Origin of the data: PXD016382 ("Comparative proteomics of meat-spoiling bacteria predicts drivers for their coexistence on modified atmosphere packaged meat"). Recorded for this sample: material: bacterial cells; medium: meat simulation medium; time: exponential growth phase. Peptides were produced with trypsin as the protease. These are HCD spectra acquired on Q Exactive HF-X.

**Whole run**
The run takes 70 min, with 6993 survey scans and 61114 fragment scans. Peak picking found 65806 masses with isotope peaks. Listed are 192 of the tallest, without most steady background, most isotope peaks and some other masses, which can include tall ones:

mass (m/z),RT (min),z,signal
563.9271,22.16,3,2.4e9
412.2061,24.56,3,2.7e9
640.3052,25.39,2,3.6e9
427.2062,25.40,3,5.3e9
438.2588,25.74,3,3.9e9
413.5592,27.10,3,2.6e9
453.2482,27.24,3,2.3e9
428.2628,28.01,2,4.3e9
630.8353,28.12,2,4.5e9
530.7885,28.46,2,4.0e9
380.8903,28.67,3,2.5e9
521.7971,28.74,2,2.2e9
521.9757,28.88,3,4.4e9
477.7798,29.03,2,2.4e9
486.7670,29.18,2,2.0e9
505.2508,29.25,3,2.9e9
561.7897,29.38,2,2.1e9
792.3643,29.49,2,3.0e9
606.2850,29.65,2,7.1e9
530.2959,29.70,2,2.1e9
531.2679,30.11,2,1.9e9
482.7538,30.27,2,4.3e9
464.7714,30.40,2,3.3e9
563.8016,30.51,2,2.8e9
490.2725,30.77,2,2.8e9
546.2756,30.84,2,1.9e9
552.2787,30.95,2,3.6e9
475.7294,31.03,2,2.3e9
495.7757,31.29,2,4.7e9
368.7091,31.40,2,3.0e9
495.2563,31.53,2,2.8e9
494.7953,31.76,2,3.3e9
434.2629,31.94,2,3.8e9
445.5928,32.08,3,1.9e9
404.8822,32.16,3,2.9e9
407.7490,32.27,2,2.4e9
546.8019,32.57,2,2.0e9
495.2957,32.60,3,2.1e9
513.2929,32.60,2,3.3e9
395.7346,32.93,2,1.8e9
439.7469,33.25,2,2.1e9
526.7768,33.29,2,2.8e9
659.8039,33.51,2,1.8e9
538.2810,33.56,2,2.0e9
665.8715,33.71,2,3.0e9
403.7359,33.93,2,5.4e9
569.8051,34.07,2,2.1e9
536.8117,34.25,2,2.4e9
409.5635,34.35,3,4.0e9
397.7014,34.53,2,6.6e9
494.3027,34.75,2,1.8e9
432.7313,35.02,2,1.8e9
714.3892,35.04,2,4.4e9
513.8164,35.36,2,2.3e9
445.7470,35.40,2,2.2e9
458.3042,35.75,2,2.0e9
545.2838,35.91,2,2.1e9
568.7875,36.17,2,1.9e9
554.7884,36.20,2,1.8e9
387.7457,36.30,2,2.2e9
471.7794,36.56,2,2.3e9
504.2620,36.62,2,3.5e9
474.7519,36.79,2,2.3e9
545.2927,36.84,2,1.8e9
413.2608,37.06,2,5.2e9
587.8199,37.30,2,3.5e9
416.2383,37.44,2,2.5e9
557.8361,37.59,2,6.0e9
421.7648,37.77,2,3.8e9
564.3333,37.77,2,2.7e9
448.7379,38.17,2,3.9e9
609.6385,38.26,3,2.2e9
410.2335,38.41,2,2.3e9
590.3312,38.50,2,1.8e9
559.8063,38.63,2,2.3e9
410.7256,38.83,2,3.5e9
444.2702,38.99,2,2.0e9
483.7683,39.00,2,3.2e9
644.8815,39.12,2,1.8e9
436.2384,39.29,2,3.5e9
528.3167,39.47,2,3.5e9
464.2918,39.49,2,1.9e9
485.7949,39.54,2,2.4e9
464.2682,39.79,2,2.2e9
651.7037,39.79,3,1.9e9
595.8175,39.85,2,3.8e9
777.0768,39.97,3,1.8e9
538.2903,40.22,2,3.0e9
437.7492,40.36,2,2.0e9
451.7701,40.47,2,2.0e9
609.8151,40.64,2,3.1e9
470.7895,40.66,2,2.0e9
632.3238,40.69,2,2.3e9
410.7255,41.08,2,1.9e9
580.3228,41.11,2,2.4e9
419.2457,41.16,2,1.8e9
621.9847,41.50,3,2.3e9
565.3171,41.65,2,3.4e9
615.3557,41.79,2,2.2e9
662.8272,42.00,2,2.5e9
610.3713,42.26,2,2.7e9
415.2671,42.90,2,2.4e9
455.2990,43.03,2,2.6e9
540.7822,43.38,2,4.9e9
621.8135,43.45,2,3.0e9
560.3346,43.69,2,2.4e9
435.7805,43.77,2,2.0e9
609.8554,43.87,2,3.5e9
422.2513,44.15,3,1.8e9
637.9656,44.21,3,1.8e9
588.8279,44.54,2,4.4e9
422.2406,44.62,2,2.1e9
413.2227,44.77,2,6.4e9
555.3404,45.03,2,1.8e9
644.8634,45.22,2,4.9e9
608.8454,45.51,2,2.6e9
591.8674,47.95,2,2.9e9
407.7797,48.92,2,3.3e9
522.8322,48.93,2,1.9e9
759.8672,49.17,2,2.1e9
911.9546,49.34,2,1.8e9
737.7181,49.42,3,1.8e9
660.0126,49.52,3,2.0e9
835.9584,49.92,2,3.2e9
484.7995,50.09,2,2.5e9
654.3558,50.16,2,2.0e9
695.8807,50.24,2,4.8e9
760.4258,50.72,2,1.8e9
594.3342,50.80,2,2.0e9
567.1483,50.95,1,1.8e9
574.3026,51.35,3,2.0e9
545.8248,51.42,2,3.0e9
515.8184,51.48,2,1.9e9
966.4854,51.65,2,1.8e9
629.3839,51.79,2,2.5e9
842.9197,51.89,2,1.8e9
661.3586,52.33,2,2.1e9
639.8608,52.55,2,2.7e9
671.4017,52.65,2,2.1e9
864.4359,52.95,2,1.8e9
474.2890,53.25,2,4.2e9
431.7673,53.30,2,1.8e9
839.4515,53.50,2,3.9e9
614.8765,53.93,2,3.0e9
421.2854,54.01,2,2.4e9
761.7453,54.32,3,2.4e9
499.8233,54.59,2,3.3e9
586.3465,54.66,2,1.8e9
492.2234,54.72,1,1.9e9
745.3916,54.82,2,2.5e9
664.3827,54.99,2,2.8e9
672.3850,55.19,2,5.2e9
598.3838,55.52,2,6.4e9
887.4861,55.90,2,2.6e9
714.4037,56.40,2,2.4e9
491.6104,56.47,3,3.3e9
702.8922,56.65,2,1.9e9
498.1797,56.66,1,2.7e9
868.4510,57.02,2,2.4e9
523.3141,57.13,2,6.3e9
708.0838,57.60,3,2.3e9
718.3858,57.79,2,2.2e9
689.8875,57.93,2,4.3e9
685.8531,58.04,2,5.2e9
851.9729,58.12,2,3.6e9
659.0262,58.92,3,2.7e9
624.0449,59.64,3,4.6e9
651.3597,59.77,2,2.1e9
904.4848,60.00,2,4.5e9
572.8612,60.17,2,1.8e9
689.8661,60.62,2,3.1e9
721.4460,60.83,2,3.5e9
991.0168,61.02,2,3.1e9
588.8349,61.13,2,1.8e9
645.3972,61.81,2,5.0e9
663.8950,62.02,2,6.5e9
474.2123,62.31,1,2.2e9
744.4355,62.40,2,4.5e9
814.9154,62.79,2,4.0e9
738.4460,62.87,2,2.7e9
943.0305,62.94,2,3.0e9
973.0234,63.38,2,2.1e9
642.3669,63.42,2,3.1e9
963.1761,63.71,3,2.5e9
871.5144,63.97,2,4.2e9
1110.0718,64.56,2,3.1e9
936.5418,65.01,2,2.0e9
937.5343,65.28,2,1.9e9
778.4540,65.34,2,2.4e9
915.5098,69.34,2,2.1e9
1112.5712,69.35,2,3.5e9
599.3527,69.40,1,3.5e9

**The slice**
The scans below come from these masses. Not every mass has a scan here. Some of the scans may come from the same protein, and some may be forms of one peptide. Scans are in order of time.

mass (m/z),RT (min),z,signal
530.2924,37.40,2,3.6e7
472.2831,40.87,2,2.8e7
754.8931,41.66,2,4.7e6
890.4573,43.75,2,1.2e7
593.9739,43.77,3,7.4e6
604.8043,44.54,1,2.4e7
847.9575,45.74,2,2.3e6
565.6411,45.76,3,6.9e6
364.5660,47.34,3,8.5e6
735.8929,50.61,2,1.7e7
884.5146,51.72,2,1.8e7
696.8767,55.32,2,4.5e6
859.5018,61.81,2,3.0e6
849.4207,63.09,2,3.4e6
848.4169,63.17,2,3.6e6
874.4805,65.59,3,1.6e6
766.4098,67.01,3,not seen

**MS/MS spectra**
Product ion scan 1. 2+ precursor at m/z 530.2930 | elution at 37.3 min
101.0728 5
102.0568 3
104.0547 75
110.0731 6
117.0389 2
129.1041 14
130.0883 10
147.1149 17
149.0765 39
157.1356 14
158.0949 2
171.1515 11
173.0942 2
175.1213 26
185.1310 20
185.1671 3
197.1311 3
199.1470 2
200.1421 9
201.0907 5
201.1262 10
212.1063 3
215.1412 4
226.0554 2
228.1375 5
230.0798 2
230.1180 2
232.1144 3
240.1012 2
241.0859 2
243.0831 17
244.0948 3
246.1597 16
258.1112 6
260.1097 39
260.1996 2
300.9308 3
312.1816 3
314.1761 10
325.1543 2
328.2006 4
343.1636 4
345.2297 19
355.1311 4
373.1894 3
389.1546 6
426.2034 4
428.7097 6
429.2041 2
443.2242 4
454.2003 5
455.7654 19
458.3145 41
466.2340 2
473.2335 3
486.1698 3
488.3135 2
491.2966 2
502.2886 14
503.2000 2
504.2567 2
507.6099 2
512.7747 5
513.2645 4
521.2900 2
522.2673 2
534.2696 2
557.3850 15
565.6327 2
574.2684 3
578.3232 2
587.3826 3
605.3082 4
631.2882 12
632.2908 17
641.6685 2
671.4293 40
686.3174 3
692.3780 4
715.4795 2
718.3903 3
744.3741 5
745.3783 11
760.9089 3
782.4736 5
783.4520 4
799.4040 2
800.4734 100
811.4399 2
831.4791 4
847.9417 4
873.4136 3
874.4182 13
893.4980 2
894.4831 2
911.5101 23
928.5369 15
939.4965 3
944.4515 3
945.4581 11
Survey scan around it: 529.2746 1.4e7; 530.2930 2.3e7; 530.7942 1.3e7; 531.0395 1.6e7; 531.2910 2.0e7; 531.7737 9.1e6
ID: MQENVLVAR - 0.99
From: Multidrug ABC transporter ATP-binding protein (CKN69_07215, A0A7Z8D0L5)
Peak labels: 101.0728 (immonium Q) | 102.0568 (immonium E) | 104.0547 (immonium M) | 158.0949 (y1-NH3) | 175.1213 (y1) | 230.1180 (int QE-CO) | 232.1144 (a2) | 240.1012 (int QE-H2O) | 243.0831 (b2-NH3) | 244.0948 (int EN) | 246.1597 (y2) | 258.1112 (int QE) | 260.1097 (b2) | 325.1543 (int ENV-H2O) | 328.2006 (y3-NH3) | 343.1636 (int ENV) | 345.2297 (y3) | 389.1546 (b3) | 455.7654 (y8-H2O++) | 458.3145 (y4) | 486.1698 (b4-NH3) | 503.2000 (b4) | 521.2900 (precursor-H2O++) | 557.3850 (y5) | 671.4293 (y6) | 783.4520 (y7-NH3) | 800.4734 (y7) | 911.5101 (y8-NH3) | 928.5369 (y8)
Probably co-isolated: IAELGMMHR, charge 2, m/z 529.27; its peaks: 185.1310 (b2) | 312.1816 (y2) | 314.1761 (b3) | 443.2242 (y3) | 574.2684 (y4) | 631.2882 (y5) | 744.3741 (y6) | 873.4136 (y7) | 944.4515 (y8)

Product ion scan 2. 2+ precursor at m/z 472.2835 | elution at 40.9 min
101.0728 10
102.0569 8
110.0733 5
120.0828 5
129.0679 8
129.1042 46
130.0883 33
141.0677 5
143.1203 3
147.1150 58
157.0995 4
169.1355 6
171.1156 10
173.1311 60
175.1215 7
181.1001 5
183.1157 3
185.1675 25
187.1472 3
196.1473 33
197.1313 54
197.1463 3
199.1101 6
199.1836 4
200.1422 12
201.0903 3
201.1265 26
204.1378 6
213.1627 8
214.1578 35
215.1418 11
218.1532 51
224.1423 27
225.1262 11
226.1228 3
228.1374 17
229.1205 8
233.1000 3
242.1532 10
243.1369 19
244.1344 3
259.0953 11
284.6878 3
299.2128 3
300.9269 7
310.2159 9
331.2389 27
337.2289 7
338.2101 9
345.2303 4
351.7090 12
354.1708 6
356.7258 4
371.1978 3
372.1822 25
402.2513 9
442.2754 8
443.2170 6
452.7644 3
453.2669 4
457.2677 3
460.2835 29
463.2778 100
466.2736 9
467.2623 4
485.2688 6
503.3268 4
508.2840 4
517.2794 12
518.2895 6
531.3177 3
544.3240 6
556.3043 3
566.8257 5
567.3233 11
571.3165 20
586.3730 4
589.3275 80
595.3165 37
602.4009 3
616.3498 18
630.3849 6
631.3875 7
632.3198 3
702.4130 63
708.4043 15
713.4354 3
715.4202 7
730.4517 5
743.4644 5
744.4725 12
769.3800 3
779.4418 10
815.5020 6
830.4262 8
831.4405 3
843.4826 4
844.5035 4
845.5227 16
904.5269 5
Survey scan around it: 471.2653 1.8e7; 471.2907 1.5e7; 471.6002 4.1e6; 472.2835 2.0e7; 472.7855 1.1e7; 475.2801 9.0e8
ID: QLIEEIAK - 0.99
From: Multidrug ABC transporter ATP-binding protein (CKN69_07215, A0A7Z8D0L5)
Peak labels: 101.0728 (a1) | 102.0569 (immonium E) | 129.1042 (y1-H2O) | 130.0883 (y1-NH3) | 147.1150 (y1) | 200.1422 (y2-H2O) | 201.1265 (y2-NH3) | 214.1578 (a2) | 215.1418 (int IE-CO) | 218.1532 (y2) | 224.1423 (b2-H2O) | 225.1262 (b2-NH3) | 242.1532 (b2) | 243.1369 (int IE) | 259.0953 (int EE) | 331.2389 (y3) | 337.2289 (b3-H2O) | 338.2101 (b3-NH3) | 351.7090 (y6++) | 354.1708 (int IEE-H2O) | 372.1822 (int IEE) | 442.2754 (y4-H2O) | 443.2170 (int EEIA) | 460.2835 (y4) | 463.2778 (precursor-H2O++) | 466.2736 (b4-H2O) | 485.2688 (int LIEE) | 571.3165 (y5-H2O) | 589.3275 (y5) | 595.3165 (b5-H2O) | 702.4130 (y6) | 708.4043 (b6-H2O) | 779.4418 (b7-H2O) | 815.5020 (y7)

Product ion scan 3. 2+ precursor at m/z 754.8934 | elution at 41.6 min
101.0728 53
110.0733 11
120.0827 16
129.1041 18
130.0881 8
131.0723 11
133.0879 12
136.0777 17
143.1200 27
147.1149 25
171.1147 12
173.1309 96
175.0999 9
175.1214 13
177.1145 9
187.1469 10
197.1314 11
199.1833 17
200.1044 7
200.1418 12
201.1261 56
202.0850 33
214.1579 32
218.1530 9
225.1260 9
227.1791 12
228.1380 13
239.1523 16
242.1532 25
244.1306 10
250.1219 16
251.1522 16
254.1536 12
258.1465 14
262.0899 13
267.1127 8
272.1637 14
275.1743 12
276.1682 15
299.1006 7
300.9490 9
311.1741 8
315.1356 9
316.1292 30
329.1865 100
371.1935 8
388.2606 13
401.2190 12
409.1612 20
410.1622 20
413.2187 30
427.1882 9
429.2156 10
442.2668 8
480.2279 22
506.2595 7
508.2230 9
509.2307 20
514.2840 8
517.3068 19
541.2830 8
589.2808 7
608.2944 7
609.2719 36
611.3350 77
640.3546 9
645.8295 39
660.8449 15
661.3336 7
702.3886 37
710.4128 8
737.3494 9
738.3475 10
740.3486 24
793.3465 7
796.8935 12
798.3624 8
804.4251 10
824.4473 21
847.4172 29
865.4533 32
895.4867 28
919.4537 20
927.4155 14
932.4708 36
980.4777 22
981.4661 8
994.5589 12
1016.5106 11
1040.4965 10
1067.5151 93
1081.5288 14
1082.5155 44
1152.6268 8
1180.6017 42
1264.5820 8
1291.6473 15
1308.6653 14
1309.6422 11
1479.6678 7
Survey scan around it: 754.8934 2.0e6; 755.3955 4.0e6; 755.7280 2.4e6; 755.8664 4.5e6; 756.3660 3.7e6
ID: TVQISDYGQELQK - 0.99
From: MarR family transcriptional regulator (CKN69_10090, A0A7Z8CZ27)
Peak labels: 101.0728 (immonium Q) | 129.1041 (y1-H2O) | 130.0881 (y1-NH3) | 136.0777 (immonium Y) | 147.1149 (y1) | 173.1309 (a2) | 201.1261 (b2) | 258.1465 (y2-NH3) | 275.1743 (y2) | 311.1741 (b3-H2O) | 315.1356 (int GQE) | 329.1865 (b3) | 388.2606 (y3) | 517.3068 (y4) | 645.8295 (y11-H2O++) | 702.3886 (y6) | 865.4533 (y7) | 980.4777 (y8) | 1067.5151 (y9) | 1180.6017 (y10) | 1308.6653 (y11)

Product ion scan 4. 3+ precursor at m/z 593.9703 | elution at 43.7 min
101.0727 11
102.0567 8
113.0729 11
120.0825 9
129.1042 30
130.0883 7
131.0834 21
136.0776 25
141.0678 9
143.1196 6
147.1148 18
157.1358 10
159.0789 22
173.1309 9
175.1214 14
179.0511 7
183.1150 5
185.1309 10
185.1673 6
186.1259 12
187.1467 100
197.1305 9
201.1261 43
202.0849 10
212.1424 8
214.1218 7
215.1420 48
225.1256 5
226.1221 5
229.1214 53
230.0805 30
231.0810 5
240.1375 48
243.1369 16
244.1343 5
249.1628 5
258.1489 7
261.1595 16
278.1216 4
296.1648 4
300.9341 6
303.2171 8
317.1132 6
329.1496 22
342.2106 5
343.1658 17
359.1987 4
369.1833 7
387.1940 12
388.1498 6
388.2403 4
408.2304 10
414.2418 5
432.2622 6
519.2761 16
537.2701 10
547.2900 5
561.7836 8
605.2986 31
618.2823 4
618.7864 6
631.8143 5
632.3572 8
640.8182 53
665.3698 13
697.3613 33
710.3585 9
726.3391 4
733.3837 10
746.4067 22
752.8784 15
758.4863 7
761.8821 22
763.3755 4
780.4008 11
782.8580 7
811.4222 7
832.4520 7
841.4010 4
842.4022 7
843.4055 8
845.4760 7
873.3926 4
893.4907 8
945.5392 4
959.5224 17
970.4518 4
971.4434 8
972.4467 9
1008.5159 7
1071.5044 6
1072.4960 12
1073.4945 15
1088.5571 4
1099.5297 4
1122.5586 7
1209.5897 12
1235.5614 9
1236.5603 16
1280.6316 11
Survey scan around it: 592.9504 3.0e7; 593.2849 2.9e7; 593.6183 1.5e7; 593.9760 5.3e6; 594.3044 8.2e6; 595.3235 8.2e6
ID: GTVEIASNDLDKEFNK - 0.99
From: a variant or close relative of Multidrug ABC transporter ATP-binding protein (CKN69_07215, A0A7Z8D0L5)
Peak labels: 102.0567 (immonium E) | 120.0825 (immonium F) | 129.1042 (y1-H2O) | 130.0883 (y1-NH3) | 131.0834 (y2++) | 141.0678 (b2-H2O) | 147.1148 (y1) | 159.0789 (b2) | 240.1375 (b3-H2O) | 244.1343 (y2-NH3) | 258.1489 (b3) | 261.1595 (y2) | 317.1132 (int SND) | 359.1987 (a4) | 369.1833 (b4-H2O) | 387.1940 (b4) | 388.1498 (int ASND) | 408.2304 (y3) | 537.2701 (y4) | 561.7836 (y9++) | 605.2986 (y10++) | 631.8143 (y11-H2O++) | 640.8182 (y11++) | 665.3698 (y5) | 697.3613 (y12++) | 752.8784 (y13-H2O++) | 761.8821 (y13++) | 763.3755 (y6-NH3) | 780.4008 (y6) | 811.4222 (y14++) | 893.4907 (y7) | 1008.5159 (y8) | 1122.5586 (y9) | 1209.5897 (y10) | 1280.6316 (y11)
Probably co-isolated: VENVNIMNVR, charge 2, m/z 594.32; its peaks: 175.1214 (y1) | 229.1214 (b2) | 343.1658 (b3) | 519.2761 (y4) | 746.4067 (y6) | 845.4760 (y7) | 959.5224 (y8)

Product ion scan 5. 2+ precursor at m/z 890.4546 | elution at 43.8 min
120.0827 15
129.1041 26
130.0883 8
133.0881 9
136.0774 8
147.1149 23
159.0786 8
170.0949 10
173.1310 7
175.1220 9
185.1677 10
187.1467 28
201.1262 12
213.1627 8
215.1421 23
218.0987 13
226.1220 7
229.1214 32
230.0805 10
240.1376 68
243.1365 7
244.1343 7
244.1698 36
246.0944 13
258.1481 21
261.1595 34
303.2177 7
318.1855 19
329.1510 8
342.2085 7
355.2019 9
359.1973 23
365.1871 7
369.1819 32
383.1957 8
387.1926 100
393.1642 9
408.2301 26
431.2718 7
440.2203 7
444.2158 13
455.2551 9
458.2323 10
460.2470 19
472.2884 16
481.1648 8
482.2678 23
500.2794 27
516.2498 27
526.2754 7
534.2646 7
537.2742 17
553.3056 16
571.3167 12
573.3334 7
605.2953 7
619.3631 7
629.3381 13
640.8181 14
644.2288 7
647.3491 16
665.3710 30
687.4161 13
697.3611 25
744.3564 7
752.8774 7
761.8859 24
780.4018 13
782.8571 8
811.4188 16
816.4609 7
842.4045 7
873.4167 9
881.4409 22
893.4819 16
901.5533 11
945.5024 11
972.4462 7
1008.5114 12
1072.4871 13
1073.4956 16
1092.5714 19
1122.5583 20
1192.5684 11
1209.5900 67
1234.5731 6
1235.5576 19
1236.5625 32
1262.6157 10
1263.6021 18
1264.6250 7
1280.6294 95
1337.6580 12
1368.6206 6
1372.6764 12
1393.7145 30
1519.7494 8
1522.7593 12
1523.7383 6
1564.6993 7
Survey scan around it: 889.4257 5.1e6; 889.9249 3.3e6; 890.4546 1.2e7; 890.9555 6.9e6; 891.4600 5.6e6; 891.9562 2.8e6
The same neutral mass as scan 4, in a different charge state and at about the same time. Recurring here: that scan's y9, y10, y10++, y11, y11++, y12++, y13++ and y14++.
ID: GTVEIASNDLDKEFNK - 0.99
From: a variant or close relative of Multidrug ABC transporter ATP-binding protein (CKN69_07215, A0A7Z8D0L5)
Peak labels: 120.0827 (immonium F) | 129.1041 (y1-H2O) | 130.0883 (y1-NH3) | 147.1149 (y1) | 159.0786 (b2) | 173.1310 (int TV-CO) | 201.1262 (int TV) | 215.1421 (int EI-CO) | 229.1214 (int VE) | 230.0805 (int ND) | 240.1376 (b3-H2O) | 243.1365 (int EI) | 244.1343 (y2-NH3) | 258.1481 (b3) | 261.1595 (y2) | 342.2085 (int VEI) | 359.1973 (a4) | 369.1819 (b4-H2O) | 387.1926 (b4) | 408.2301 (y3) | 482.2678 (b5-H2O) | 500.2794 (b5) | 537.2742 (y4) | 553.3056 (b6-H2O) | 571.3167 (b6) | 605.2953 (y10++) | 640.8181 (y11++) | 665.3710 (y5) | 697.3611 (y12++) | 752.8774 (y13-H2O++) | 761.8859 (y13++) | 780.4018 (y6) | 811.4188 (y14++) | 881.4409 (precursor-H2O++) | 893.4819 (y7) | 1008.5114 (y8) | 1122.5583 (y9) | 1192.5684 (y10-NH3) | 1209.5900 (y10) | 1262.6157 (y11-H2O) | 1263.6021 (y11-NH3) | 1280.6294 (y11) | 1372.6764 (b13) | 1393.7145 (y12) | 1519.7494 (b14) | 1522.7593 (y13)

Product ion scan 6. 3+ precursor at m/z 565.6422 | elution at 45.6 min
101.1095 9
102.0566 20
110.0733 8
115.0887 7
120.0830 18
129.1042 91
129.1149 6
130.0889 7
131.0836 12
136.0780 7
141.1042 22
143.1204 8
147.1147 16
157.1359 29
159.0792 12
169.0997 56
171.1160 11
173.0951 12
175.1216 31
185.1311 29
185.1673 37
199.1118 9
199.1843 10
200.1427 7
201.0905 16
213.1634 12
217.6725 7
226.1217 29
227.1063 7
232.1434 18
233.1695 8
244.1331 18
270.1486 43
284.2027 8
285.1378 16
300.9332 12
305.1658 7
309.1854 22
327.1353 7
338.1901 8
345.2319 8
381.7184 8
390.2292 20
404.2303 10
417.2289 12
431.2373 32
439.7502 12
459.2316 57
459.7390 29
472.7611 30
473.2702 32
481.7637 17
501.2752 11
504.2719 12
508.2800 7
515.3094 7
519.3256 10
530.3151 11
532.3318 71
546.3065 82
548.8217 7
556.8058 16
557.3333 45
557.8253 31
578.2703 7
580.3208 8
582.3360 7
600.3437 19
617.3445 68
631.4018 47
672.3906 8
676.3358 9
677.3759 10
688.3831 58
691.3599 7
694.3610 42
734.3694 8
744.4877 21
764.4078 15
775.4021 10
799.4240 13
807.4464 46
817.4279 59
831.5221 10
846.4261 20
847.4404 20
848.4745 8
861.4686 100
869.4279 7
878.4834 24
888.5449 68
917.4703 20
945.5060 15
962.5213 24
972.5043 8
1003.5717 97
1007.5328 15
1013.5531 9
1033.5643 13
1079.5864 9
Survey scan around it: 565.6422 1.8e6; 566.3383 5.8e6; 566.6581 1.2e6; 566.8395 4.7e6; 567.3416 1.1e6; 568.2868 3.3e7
ID: VTHIENLAEAASNIGR - 0.99
From: Multidrug ABC transporter ATP-binding protein (CKN69_07215, A0A7Z8D0L5)
Peak labels: 102.0566 (immonium E) | 110.0733 (immonium H) | 129.1149 (immonium R) | 175.1216 (y1) | 232.1434 (y2) | 338.1901 (b3) | 345.2319 (y3) | 404.2303 (b7++) | 431.2373 (b8-NH3++) | 439.7502 (b8++) | 501.2752 (y10++) | 504.2719 (b9++) | 546.3065 (y5) | 580.3208 (b5) | 617.3445 (y6) | 688.3831 (y7) | 694.3610 (b6) | 799.4240 (y8-H2O) | 807.4464 (b7) | 817.4279 (y8) | 878.4834 (b8) | 1007.5328 (b9)

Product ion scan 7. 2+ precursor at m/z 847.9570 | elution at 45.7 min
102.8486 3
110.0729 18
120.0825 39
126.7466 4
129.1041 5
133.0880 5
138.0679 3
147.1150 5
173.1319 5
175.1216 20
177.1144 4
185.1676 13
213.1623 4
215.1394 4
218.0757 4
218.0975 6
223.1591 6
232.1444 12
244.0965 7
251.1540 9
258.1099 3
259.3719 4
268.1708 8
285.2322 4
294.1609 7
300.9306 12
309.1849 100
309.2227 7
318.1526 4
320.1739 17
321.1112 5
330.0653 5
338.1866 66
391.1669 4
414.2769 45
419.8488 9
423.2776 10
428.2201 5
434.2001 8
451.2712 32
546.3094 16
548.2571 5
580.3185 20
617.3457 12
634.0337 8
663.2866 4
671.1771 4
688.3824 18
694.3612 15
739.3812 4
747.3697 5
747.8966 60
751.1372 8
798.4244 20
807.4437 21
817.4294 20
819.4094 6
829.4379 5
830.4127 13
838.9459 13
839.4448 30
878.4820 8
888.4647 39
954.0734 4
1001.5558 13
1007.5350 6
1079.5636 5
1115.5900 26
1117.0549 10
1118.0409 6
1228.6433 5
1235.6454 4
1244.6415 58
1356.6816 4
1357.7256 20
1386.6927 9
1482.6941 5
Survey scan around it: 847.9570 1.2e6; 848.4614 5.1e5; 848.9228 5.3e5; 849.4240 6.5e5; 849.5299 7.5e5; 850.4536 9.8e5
The same neutral mass as scan 6, at another charge and at about the same time. The peaks in common include scan 6's b8, b9, y1, y2, y5, y6, y7 and y8.
ID: VTHIENLAEAASNIGR - 0.99
From: Multidrug ABC transporter ATP-binding protein (CKN69_07215, A0A7Z8D0L5)
Peak labels: 110.0729 (immonium H) | 173.1319 (a2) | 175.1216 (y1) | 223.1591 (int HI-CO) | 232.1444 (y2) | 244.0965 (int EN) | 251.1540 (int HI) | 320.1739 (b3-H2O) | 338.1866 (b3) | 423.2776 (a4) | 428.2201 (int ENLA) | 451.2712 (b4) | 546.3094 (y5) | 580.3185 (b5) | 617.3457 (y6) | 688.3824 (y7) | 694.3612 (b6) | 739.3812 (y14-NH3++) | 747.8966 (y14++) | 798.4244 (y15++) | 807.4437 (b7) | 817.4294 (y8) | 838.9459 (precursor-H2O++) | 839.4448 (precursor-NH3++) | 878.4820 (b8) | 888.4647 (y9) | 1001.5558 (y10) | 1007.5350 (b9) | 1115.5900 (y11) | 1244.6415 (y12) | 1357.7256 (y13)

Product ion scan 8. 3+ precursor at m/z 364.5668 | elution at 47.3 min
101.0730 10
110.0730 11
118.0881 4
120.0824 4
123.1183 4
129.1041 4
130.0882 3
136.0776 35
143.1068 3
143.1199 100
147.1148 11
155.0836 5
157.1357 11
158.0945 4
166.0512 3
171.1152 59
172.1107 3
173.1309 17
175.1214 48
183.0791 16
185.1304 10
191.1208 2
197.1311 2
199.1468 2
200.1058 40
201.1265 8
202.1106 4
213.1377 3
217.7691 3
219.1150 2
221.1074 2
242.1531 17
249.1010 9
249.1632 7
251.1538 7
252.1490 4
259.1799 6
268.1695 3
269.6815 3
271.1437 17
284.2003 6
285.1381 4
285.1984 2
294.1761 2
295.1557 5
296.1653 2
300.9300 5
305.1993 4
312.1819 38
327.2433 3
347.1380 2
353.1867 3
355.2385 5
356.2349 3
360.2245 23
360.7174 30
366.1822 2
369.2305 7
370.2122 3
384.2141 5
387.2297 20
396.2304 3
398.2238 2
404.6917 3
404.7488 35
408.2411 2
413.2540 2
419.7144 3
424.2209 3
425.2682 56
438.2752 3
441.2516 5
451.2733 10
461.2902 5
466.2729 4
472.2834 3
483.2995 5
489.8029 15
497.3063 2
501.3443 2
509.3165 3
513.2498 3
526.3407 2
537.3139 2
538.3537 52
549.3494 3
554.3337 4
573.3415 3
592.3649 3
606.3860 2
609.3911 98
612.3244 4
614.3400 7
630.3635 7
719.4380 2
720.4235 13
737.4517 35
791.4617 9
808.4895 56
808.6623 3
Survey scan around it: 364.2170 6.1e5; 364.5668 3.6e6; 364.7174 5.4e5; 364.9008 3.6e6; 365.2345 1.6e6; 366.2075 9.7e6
ID: LGIAQALLHR - 0.99
From: Multidrug ABC transporter ATP-binding protein (CKN69_07215, A0A7Z8D0L5)
Peak labels: 101.0730 (immonium Q) | 110.0730 (immonium H) | 143.1199 (a2) | 157.1357 (int IA-CO) | 158.0945 (y1-NH3) | 171.1152 (b2) | 172.1107 (int AQ-CO) | 175.1214 (y1) | 185.1304 (int IA) | 200.1058 (int AQ) | 213.1377 (y3++) | 242.1531 (int GIA) | 251.1538 (int LH) | 269.6815 (y4++) | 271.1437 (int AQA) | 284.2003 (b3) | 295.1557 (y2-NH3) | 305.1993 (y5++) | 312.1819 (y2) | 327.2433 (a4) | 355.2385 (b4) | 360.7174 (y6-NH3++) | 369.2305 (y6++) | 370.2122 (int GIAQ) | 404.7488 (y7++) | 408.2411 (y3-NH3) | 425.2682 (y3) | 461.2902 (y8++) | 466.2729 (b5-NH3) | 483.2995 (b5) | 489.8029 (y9++) | 526.3407 (a6) | 537.3139 (b6-NH3) | 538.3537 (y4) | 554.3337 (b6) | 592.3649 (y5-NH3) | 609.3911 (y5) | 720.4235 (y6-NH3) | 737.4517 (y6) | 791.4617 (y7-NH3) | 808.4895 (y7)

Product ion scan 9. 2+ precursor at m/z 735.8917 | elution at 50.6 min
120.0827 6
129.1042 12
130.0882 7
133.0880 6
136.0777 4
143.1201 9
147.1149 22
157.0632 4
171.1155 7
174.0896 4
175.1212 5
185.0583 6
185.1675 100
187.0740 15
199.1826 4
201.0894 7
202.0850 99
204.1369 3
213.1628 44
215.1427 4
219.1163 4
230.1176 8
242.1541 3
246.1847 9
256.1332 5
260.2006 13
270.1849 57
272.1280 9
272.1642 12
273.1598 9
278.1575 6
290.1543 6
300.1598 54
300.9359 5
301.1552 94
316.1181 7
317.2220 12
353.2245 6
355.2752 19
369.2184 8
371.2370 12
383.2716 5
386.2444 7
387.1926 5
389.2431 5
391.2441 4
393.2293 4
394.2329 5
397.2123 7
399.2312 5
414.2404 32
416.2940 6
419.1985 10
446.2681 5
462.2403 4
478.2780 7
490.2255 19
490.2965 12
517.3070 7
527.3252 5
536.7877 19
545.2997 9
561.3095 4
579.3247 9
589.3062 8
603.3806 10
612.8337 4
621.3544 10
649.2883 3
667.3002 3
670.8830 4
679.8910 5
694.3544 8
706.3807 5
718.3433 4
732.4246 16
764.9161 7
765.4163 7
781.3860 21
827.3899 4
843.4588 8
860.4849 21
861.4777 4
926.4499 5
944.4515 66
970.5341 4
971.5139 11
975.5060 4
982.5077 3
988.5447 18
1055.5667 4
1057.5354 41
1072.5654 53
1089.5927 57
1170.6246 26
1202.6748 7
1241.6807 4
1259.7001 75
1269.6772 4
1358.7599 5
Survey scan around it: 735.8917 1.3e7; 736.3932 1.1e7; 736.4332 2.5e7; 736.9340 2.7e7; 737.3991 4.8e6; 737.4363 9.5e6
ID: SNVLIYSDTSLMK - 0.99
From: ABC transporter permease (CKN69_12960, A0A2R8A2C4)
Peak labels: 129.1042 (y1-H2O) | 130.0882 (y1-NH3) | 136.0777 (immonium Y) | 147.1149 (y1) | 174.0896 (a2) | 185.0583 (b2-NH3) | 202.0850 (b2) | 273.1598 (a3) | 278.1575 (y2) | 301.1552 (b3) | 386.2444 (a4) | 391.2441 (y3) | 397.2123 (b4-NH3) | 414.2404 (b4) | 478.2780 (y4) | 527.3252 (b5) | 561.3095 (y5-H2O) | 579.3247 (y5) | 694.3544 (y6) | 781.3860 (y7) | 926.4499 (y8-H2O) | 944.4515 (y8) | 1057.5354 (y9) | 1170.6246 (y10)
Probably co-isolated: IVGLTQQELTELK, charge 2, m/z 736.43; its peaks: 213.1628 (b2) | 260.2006 (y2) | 270.1849 (b3) | 383.2716 (b4) | 389.2431 (y3) | 490.2965 (y4) | 603.3806 (y5) | 732.4246 (y6) | 860.4849 (y7) | 988.5447 (y8) | 1089.5927 (y9) | 1202.6748 (y10) | 1259.7001 (y11)

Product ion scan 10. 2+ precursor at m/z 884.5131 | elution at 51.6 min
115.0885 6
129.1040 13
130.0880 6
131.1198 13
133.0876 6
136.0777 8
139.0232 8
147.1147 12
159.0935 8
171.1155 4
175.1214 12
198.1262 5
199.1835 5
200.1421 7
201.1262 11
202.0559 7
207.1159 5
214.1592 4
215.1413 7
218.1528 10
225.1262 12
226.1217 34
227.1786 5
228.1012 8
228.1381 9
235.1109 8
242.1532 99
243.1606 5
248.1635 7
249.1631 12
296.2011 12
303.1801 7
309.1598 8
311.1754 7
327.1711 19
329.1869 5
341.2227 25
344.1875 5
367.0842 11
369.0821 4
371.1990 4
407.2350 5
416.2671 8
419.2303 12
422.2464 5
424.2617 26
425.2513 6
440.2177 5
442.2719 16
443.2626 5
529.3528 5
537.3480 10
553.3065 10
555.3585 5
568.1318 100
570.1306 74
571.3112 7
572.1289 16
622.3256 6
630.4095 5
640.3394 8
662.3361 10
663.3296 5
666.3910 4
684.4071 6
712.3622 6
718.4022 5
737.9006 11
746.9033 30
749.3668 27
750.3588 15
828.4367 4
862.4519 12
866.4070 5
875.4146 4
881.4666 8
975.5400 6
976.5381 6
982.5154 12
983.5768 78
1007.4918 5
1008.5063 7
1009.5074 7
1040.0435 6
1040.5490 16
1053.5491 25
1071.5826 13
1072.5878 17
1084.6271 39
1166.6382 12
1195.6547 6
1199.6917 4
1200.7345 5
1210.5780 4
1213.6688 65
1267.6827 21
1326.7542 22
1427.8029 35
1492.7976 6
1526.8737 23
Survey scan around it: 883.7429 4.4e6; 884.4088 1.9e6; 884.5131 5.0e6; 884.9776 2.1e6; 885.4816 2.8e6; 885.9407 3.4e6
ID: IQVTIETPQQTLLQR - 0.99
From: Multidrug ABC transporter ATP-binding protein (CKN69_07215, A0A7Z8D0L5)
Peak labels: 175.1214 (y1) | 214.1592 (a2) | 225.1262 (b2-NH3) | 242.1532 (b2) | 303.1801 (y2) | 309.1598 (int TPQ-H2O) | 311.1754 (int QVT-H2O) | 327.1711 (int TPQ) | 329.1869 (int QVT) | 341.2227 (b3) | 344.1875 (int TIE) | 416.2671 (y3) | 424.2617 (b4-H2O) | 442.2719 (b4) | 529.3528 (y4) | 537.3480 (b5-H2O) | 555.3585 (b5) | 666.3910 (b6-H2O) | 684.4071 (b6) | 983.5768 (y8) | 1084.6271 (y9) | 1195.6547 (y10-H2O) | 1213.6688 (y10) | 1326.7542 (y11) | 1427.8029 (y12) | 1526.8737 (y13)
Probably co-isolated: IYPQTIATYNTWVAK, charge 2, m/z 884.98; its peaks: 147.1147 (y1) | 218.1528 (y2) | 718.4022 (y6) | 881.4666 (y7) | 982.5154 (y8) | 1053.5491 (y9) | 1166.6382 (y10) | 1267.6827 (y11) | 1492.7976 (y13)

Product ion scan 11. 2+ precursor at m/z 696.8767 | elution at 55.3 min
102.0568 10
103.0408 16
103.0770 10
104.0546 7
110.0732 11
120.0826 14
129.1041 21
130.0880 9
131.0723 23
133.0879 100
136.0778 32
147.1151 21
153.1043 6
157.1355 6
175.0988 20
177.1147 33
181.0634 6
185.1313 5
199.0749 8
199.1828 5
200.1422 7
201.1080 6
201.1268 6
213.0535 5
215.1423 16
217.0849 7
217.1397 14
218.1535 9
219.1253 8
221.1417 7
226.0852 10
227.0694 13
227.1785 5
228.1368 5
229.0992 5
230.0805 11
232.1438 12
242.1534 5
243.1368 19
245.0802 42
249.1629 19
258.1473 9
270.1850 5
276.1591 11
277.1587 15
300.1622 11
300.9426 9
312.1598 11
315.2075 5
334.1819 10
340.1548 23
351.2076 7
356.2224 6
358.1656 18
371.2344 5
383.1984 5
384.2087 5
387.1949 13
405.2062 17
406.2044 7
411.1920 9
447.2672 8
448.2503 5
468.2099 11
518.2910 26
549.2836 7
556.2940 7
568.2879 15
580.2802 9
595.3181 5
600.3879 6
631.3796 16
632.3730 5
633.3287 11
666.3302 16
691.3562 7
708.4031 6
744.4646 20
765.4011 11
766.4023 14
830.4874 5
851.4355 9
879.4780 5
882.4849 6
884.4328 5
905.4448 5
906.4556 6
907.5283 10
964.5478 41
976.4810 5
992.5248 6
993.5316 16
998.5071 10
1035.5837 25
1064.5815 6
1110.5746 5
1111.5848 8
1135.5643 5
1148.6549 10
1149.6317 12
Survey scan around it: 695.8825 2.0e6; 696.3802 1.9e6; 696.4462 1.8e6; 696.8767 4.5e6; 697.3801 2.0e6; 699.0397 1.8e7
ID: EDLAGYLIIEEK - 0.99
From: ABC transporter permease (CKN69_12960, A0A2R8A2C4)
Peak labels: 102.0568 (a1) | 129.1041 (y1-H2O) | 130.0880 (y1-NH3) | 136.0778 (immonium Y) | 147.1151 (y1) | 217.0849 (a2) | 227.0694 (b2-H2O) | 242.1534 (int LAG) | 245.0802 (b2) | 258.1473 (y2-H2O) | 276.1591 (y2) | 300.1622 (int DLA) | 334.1819 (int GYL) | 340.1548 (b3-H2O) | 356.2224 (int IIE) | 358.1656 (b3) | 387.1949 (y3-H2O) | 405.2062 (y3) | 411.1920 (b4-H2O) | 447.2672 (int GYLI) | 468.2099 (b5-H2O) | 518.2910 (y4) | 631.3796 (y5) | 744.4646 (y6) | 907.5283 (y7) | 964.5478 (y8) | 1035.5837 (y9)

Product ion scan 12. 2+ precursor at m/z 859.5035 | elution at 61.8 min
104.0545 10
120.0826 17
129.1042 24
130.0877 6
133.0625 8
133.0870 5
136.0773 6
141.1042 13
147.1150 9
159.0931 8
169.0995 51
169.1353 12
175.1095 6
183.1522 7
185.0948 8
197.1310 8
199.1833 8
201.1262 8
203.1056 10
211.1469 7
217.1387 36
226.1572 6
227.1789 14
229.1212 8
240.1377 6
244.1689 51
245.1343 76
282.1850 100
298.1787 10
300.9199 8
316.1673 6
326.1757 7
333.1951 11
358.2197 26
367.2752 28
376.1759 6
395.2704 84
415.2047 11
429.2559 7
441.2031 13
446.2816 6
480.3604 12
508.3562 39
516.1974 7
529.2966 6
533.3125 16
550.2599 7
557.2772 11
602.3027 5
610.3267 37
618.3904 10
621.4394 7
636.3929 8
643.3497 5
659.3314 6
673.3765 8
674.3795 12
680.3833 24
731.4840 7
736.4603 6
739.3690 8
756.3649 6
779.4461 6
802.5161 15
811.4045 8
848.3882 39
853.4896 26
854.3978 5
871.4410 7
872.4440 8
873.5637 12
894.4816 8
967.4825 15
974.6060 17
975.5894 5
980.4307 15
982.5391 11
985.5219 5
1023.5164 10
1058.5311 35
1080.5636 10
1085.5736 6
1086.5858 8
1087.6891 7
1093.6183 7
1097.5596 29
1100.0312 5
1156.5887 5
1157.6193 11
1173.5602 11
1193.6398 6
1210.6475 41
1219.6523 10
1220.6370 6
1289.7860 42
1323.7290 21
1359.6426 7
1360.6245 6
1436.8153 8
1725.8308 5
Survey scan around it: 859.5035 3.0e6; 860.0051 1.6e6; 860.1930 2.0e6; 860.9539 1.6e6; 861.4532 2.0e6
ID: PALLILDEPLNGLDPK - 0.99
From: Multidrug ABC transporter ATP-binding protein (CKN69_07215, A0A7Z8D0L5)
Peak labels: 129.1042 (y1-H2O) | 130.0877 (y1-NH3) | 141.1042 (a2) | 147.1150 (y1) | 169.0995 (b2) | 226.1572 (y2-H2O) | 244.1689 (y2) | 282.1850 (b3) | 326.1757 (int LDP) | 367.2752 (a4) | 395.2704 (b4) | 480.3604 (a5) | 508.3562 (b5) | 610.3267 (int PLNGLD) | 621.4394 (b6) | 643.3497 (y6) | 853.4896 (y8) | 982.5391 (y9) | 1097.5596 (y10) | 1210.6475 (y11) | 1323.7290 (y12) | 1436.8153 (y13)

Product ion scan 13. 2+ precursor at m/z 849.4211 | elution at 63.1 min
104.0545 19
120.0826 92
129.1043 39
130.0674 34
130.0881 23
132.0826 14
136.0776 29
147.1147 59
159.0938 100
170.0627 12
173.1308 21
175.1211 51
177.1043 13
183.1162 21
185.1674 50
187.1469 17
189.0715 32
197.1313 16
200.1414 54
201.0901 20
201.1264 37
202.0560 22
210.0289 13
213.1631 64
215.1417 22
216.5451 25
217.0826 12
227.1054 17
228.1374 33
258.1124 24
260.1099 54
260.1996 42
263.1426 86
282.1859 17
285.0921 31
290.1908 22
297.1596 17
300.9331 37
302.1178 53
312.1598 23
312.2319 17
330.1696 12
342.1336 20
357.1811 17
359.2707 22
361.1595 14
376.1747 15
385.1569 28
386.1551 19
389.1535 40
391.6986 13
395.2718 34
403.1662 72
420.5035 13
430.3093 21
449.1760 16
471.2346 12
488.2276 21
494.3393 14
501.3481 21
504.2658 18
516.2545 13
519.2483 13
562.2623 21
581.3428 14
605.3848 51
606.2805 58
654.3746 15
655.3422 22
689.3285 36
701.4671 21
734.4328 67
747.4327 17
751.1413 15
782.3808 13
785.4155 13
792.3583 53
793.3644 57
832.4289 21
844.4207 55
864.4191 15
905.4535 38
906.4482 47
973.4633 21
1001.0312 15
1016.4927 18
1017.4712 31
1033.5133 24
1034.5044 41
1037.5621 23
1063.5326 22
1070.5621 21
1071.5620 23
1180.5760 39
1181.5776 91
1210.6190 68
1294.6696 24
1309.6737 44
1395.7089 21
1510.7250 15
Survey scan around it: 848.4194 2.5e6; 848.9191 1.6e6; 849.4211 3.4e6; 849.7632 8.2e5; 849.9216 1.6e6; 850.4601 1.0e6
ID: WDTLFQLWSNEEK picked at isotope +2 - 0.95
From: MarR family transcriptional regulator (CKN69_10090, A0A7Z8CZ27)
Peak labels: 120.0826 (immonium F) | 129.1043 (y1-H2O) | 130.0881 (y1-NH3) | 147.1147 (y1) | 159.0938 (immonium W) | 302.1178 (b2) | 312.1598 (int DTL-H2O) | 330.1696 (int DTL) | 385.1569 (b3-H2O) | 403.1662 (b3) | 516.2545 (b4) | 519.2483 (y4) | 606.2805 (y5) | 792.3583 (y6) | 793.3644 (y6 isotope) | 905.4535 (y7) | 1016.4927 (y8-NH3) | 1033.5133 (y8) | 1180.5760 (y9) | 1181.5776 (y9 isotope)

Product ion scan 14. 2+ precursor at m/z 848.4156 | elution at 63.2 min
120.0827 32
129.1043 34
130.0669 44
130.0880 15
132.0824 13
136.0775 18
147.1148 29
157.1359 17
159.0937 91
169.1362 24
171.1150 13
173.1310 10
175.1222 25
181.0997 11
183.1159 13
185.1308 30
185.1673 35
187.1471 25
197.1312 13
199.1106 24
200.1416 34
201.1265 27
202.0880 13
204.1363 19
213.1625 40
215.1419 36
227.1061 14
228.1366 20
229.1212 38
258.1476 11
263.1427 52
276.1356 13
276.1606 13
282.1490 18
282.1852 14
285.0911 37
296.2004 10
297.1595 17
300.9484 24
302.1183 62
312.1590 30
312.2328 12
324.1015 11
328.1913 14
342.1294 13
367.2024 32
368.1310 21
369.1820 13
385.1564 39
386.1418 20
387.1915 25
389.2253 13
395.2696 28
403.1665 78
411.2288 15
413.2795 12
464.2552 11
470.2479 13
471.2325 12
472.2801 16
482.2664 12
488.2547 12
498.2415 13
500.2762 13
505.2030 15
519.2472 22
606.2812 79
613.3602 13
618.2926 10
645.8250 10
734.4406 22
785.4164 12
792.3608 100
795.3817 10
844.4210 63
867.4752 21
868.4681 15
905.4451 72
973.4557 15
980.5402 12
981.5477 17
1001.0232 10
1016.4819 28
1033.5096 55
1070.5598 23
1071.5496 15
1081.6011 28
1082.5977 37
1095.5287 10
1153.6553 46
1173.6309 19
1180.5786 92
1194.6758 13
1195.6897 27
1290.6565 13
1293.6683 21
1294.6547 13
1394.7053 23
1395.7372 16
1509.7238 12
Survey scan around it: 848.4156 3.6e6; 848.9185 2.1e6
ID: WDTLFQLWSNEEK - 0.99
From: MarR family transcriptional regulator (CKN69_10090, A0A7Z8CZ27)
Peak labels: 120.0827 (immonium F) | 129.1043 (y1-H2O) | 130.0880 (y1-NH3) | 147.1148 (y1) | 159.0937 (immonium W) | 258.1476 (y2-H2O) | 276.1606 (y2) | 302.1183 (b2) | 385.1564 (b3-H2O) | 387.1915 (y3-H2O) | 389.2253 (int LFQ) | 403.1665 (b3) | 498.2415 (b4-H2O) | 519.2472 (y4) | 606.2812 (y5) | 792.3608 (y6) | 905.4451 (y7) | 1016.4819 (y8-NH3) | 1033.5096 (y8) | 1180.5786 (y9) | 1293.6683 (y10) | 1394.7053 (y11) | 1509.7238 (y12)

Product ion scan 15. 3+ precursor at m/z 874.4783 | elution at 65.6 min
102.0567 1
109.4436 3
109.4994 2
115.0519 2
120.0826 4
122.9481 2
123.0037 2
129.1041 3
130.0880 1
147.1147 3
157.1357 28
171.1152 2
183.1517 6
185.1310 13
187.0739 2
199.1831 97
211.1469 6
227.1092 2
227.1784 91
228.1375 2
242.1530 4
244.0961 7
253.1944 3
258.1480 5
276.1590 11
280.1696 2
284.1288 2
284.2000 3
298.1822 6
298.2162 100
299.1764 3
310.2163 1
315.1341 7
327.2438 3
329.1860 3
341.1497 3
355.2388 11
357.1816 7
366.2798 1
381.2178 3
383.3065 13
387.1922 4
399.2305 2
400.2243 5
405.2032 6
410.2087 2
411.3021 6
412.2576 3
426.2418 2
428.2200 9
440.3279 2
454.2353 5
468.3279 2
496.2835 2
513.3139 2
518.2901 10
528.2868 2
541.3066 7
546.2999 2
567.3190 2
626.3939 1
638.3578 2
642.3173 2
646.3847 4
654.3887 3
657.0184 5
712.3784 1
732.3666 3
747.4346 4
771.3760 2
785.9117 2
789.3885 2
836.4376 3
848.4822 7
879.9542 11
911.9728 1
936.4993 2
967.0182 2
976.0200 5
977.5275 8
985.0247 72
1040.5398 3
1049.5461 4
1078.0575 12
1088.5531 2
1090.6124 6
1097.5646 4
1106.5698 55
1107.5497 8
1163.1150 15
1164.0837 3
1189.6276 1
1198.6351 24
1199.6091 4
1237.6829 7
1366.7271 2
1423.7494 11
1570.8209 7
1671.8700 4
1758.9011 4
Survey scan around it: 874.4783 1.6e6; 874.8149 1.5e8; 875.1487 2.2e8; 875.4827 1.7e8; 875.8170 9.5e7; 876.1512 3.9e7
ID: DQIPALIEHGVQ[Deamidated]VGISFYGITPHK picked at isotope +1 - 0.20; or DQIPALIEHGVQVGISFYGITPHK picked at isotope +2 - 0.10
A deamidated peptide is hard to tell from a heavier isotope of the unmodified one.
From: Multidrug ABC transporter ATP-binding protein (CKN69_07215, A0A7Z8D0L5), if the peptide is right
Peak labels, assuming the first: 102.0567 (immonium E) | 120.0826 (immonium F) | 129.1041 (y1-H2O) | 130.0880 (y1-NH3) | 147.1147 (y1) | 244.0961 (b2) | 298.1822 (y5++) | 329.1860 (a3) | 357.1816 (b3) | 426.2418 (a4) | 454.2353 (b4) | 638.3578 (b6) | 976.0200 (b18-H2O++) | 985.0247 (b18++) | 1049.5461 (y9)

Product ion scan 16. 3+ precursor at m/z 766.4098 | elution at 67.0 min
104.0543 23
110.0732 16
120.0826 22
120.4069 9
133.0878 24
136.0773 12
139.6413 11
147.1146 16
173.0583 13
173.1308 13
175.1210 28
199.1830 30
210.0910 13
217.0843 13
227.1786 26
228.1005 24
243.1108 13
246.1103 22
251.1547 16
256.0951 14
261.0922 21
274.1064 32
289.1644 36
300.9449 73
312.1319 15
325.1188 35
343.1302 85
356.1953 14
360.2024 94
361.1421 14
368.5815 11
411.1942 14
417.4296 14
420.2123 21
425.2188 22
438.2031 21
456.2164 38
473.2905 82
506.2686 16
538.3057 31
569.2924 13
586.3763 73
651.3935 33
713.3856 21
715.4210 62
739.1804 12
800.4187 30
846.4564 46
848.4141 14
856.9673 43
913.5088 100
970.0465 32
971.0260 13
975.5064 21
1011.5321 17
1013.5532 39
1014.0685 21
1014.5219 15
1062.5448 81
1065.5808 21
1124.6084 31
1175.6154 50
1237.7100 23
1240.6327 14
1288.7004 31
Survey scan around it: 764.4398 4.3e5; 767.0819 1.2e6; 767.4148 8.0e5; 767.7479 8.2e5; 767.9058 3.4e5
ID: unassigned

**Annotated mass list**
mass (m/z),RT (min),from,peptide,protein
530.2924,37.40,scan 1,MQENVLVAR,Multidrug ABC transporter ATP-binding protein (A0A7Z8D0L5)
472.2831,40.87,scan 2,QLIEEIAK,Multidrug ABC transporter ATP-binding protein (A0A7Z8D0L5)
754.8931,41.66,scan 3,TVQISDYGQELQK,MarR family transcriptional regulator (A0A7Z8CZ27)
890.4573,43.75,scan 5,GTVEIASNDLDKEFNK,a variant or close relative of Multidrug ABC transporter ATP-binding protein (A0A7Z8D0L5)
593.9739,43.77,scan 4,GTVEIASNDLDKEFNK,a variant or close relative of Multidrug ABC transporter ATP-binding protein (A0A7Z8D0L5)
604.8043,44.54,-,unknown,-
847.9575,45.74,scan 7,VTHIENLAEAASNIGR,Multidrug ABC transporter ATP-binding protein (A0A7Z8D0L5)
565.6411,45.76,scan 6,VTHIENLAEAASNIGR,Multidrug ABC transporter ATP-binding protein (A0A7Z8D0L5)
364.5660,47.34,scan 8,LGIAQALLHR,Multidrug ABC transporter ATP-binding protein (A0A7Z8D0L5)
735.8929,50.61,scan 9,SNVLIYSDTSLMK,ABC transporter permease (A0A2R8A2C4)
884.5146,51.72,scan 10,IQVTIETPQQTLLQR,Multidrug ABC transporter ATP-binding protein (A0A7Z8D0L5)
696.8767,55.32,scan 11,EDLAGYLIIEEK,ABC transporter permease (A0A2R8A2C4)
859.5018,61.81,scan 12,PALLILDEPLNGLDPK,Multidrug ABC transporter ATP-binding protein (A0A7Z8D0L5)
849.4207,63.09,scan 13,WDTLFQLWSNEEK picked at isotope +2,MarR family transcriptional regulator (A0A7Z8CZ27)
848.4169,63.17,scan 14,WDTLFQLWSNEEK,MarR family transcriptional regulator (A0A7Z8CZ27)
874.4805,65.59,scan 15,DQIPALIEHGVQ[Deamidated]VGISFYGITPHK picked at isotope +1 (only a guess),"Multidrug ABC transporter ATP-binding protein (A0A7Z8D0L5), if the peptide is right"
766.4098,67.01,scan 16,unknown,-

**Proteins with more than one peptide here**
- Scans 1, 2, 4, 5, 6, 7, 8, 10 and 12: 7 peptides of Multidrug ABC transporter ATP-binding protein (CKN69_07215, A0A7Z8D0L5) or of its close relatives. Scan 15 may belong here too.
- Scans 3, 13 and 14: 2 peptides of MarR family transcriptional regulator (CKN69_10090, A0A7Z8CZ27). These scans cover residues 91-103 and 113-125 of its 142 residues.
- Scans 9 and 11: 2 peptides of ABC transporter permease (CKN69_12960, A0A2R8A2C4). These scans cover residues 92-103 and 393-405 of its 422 residues.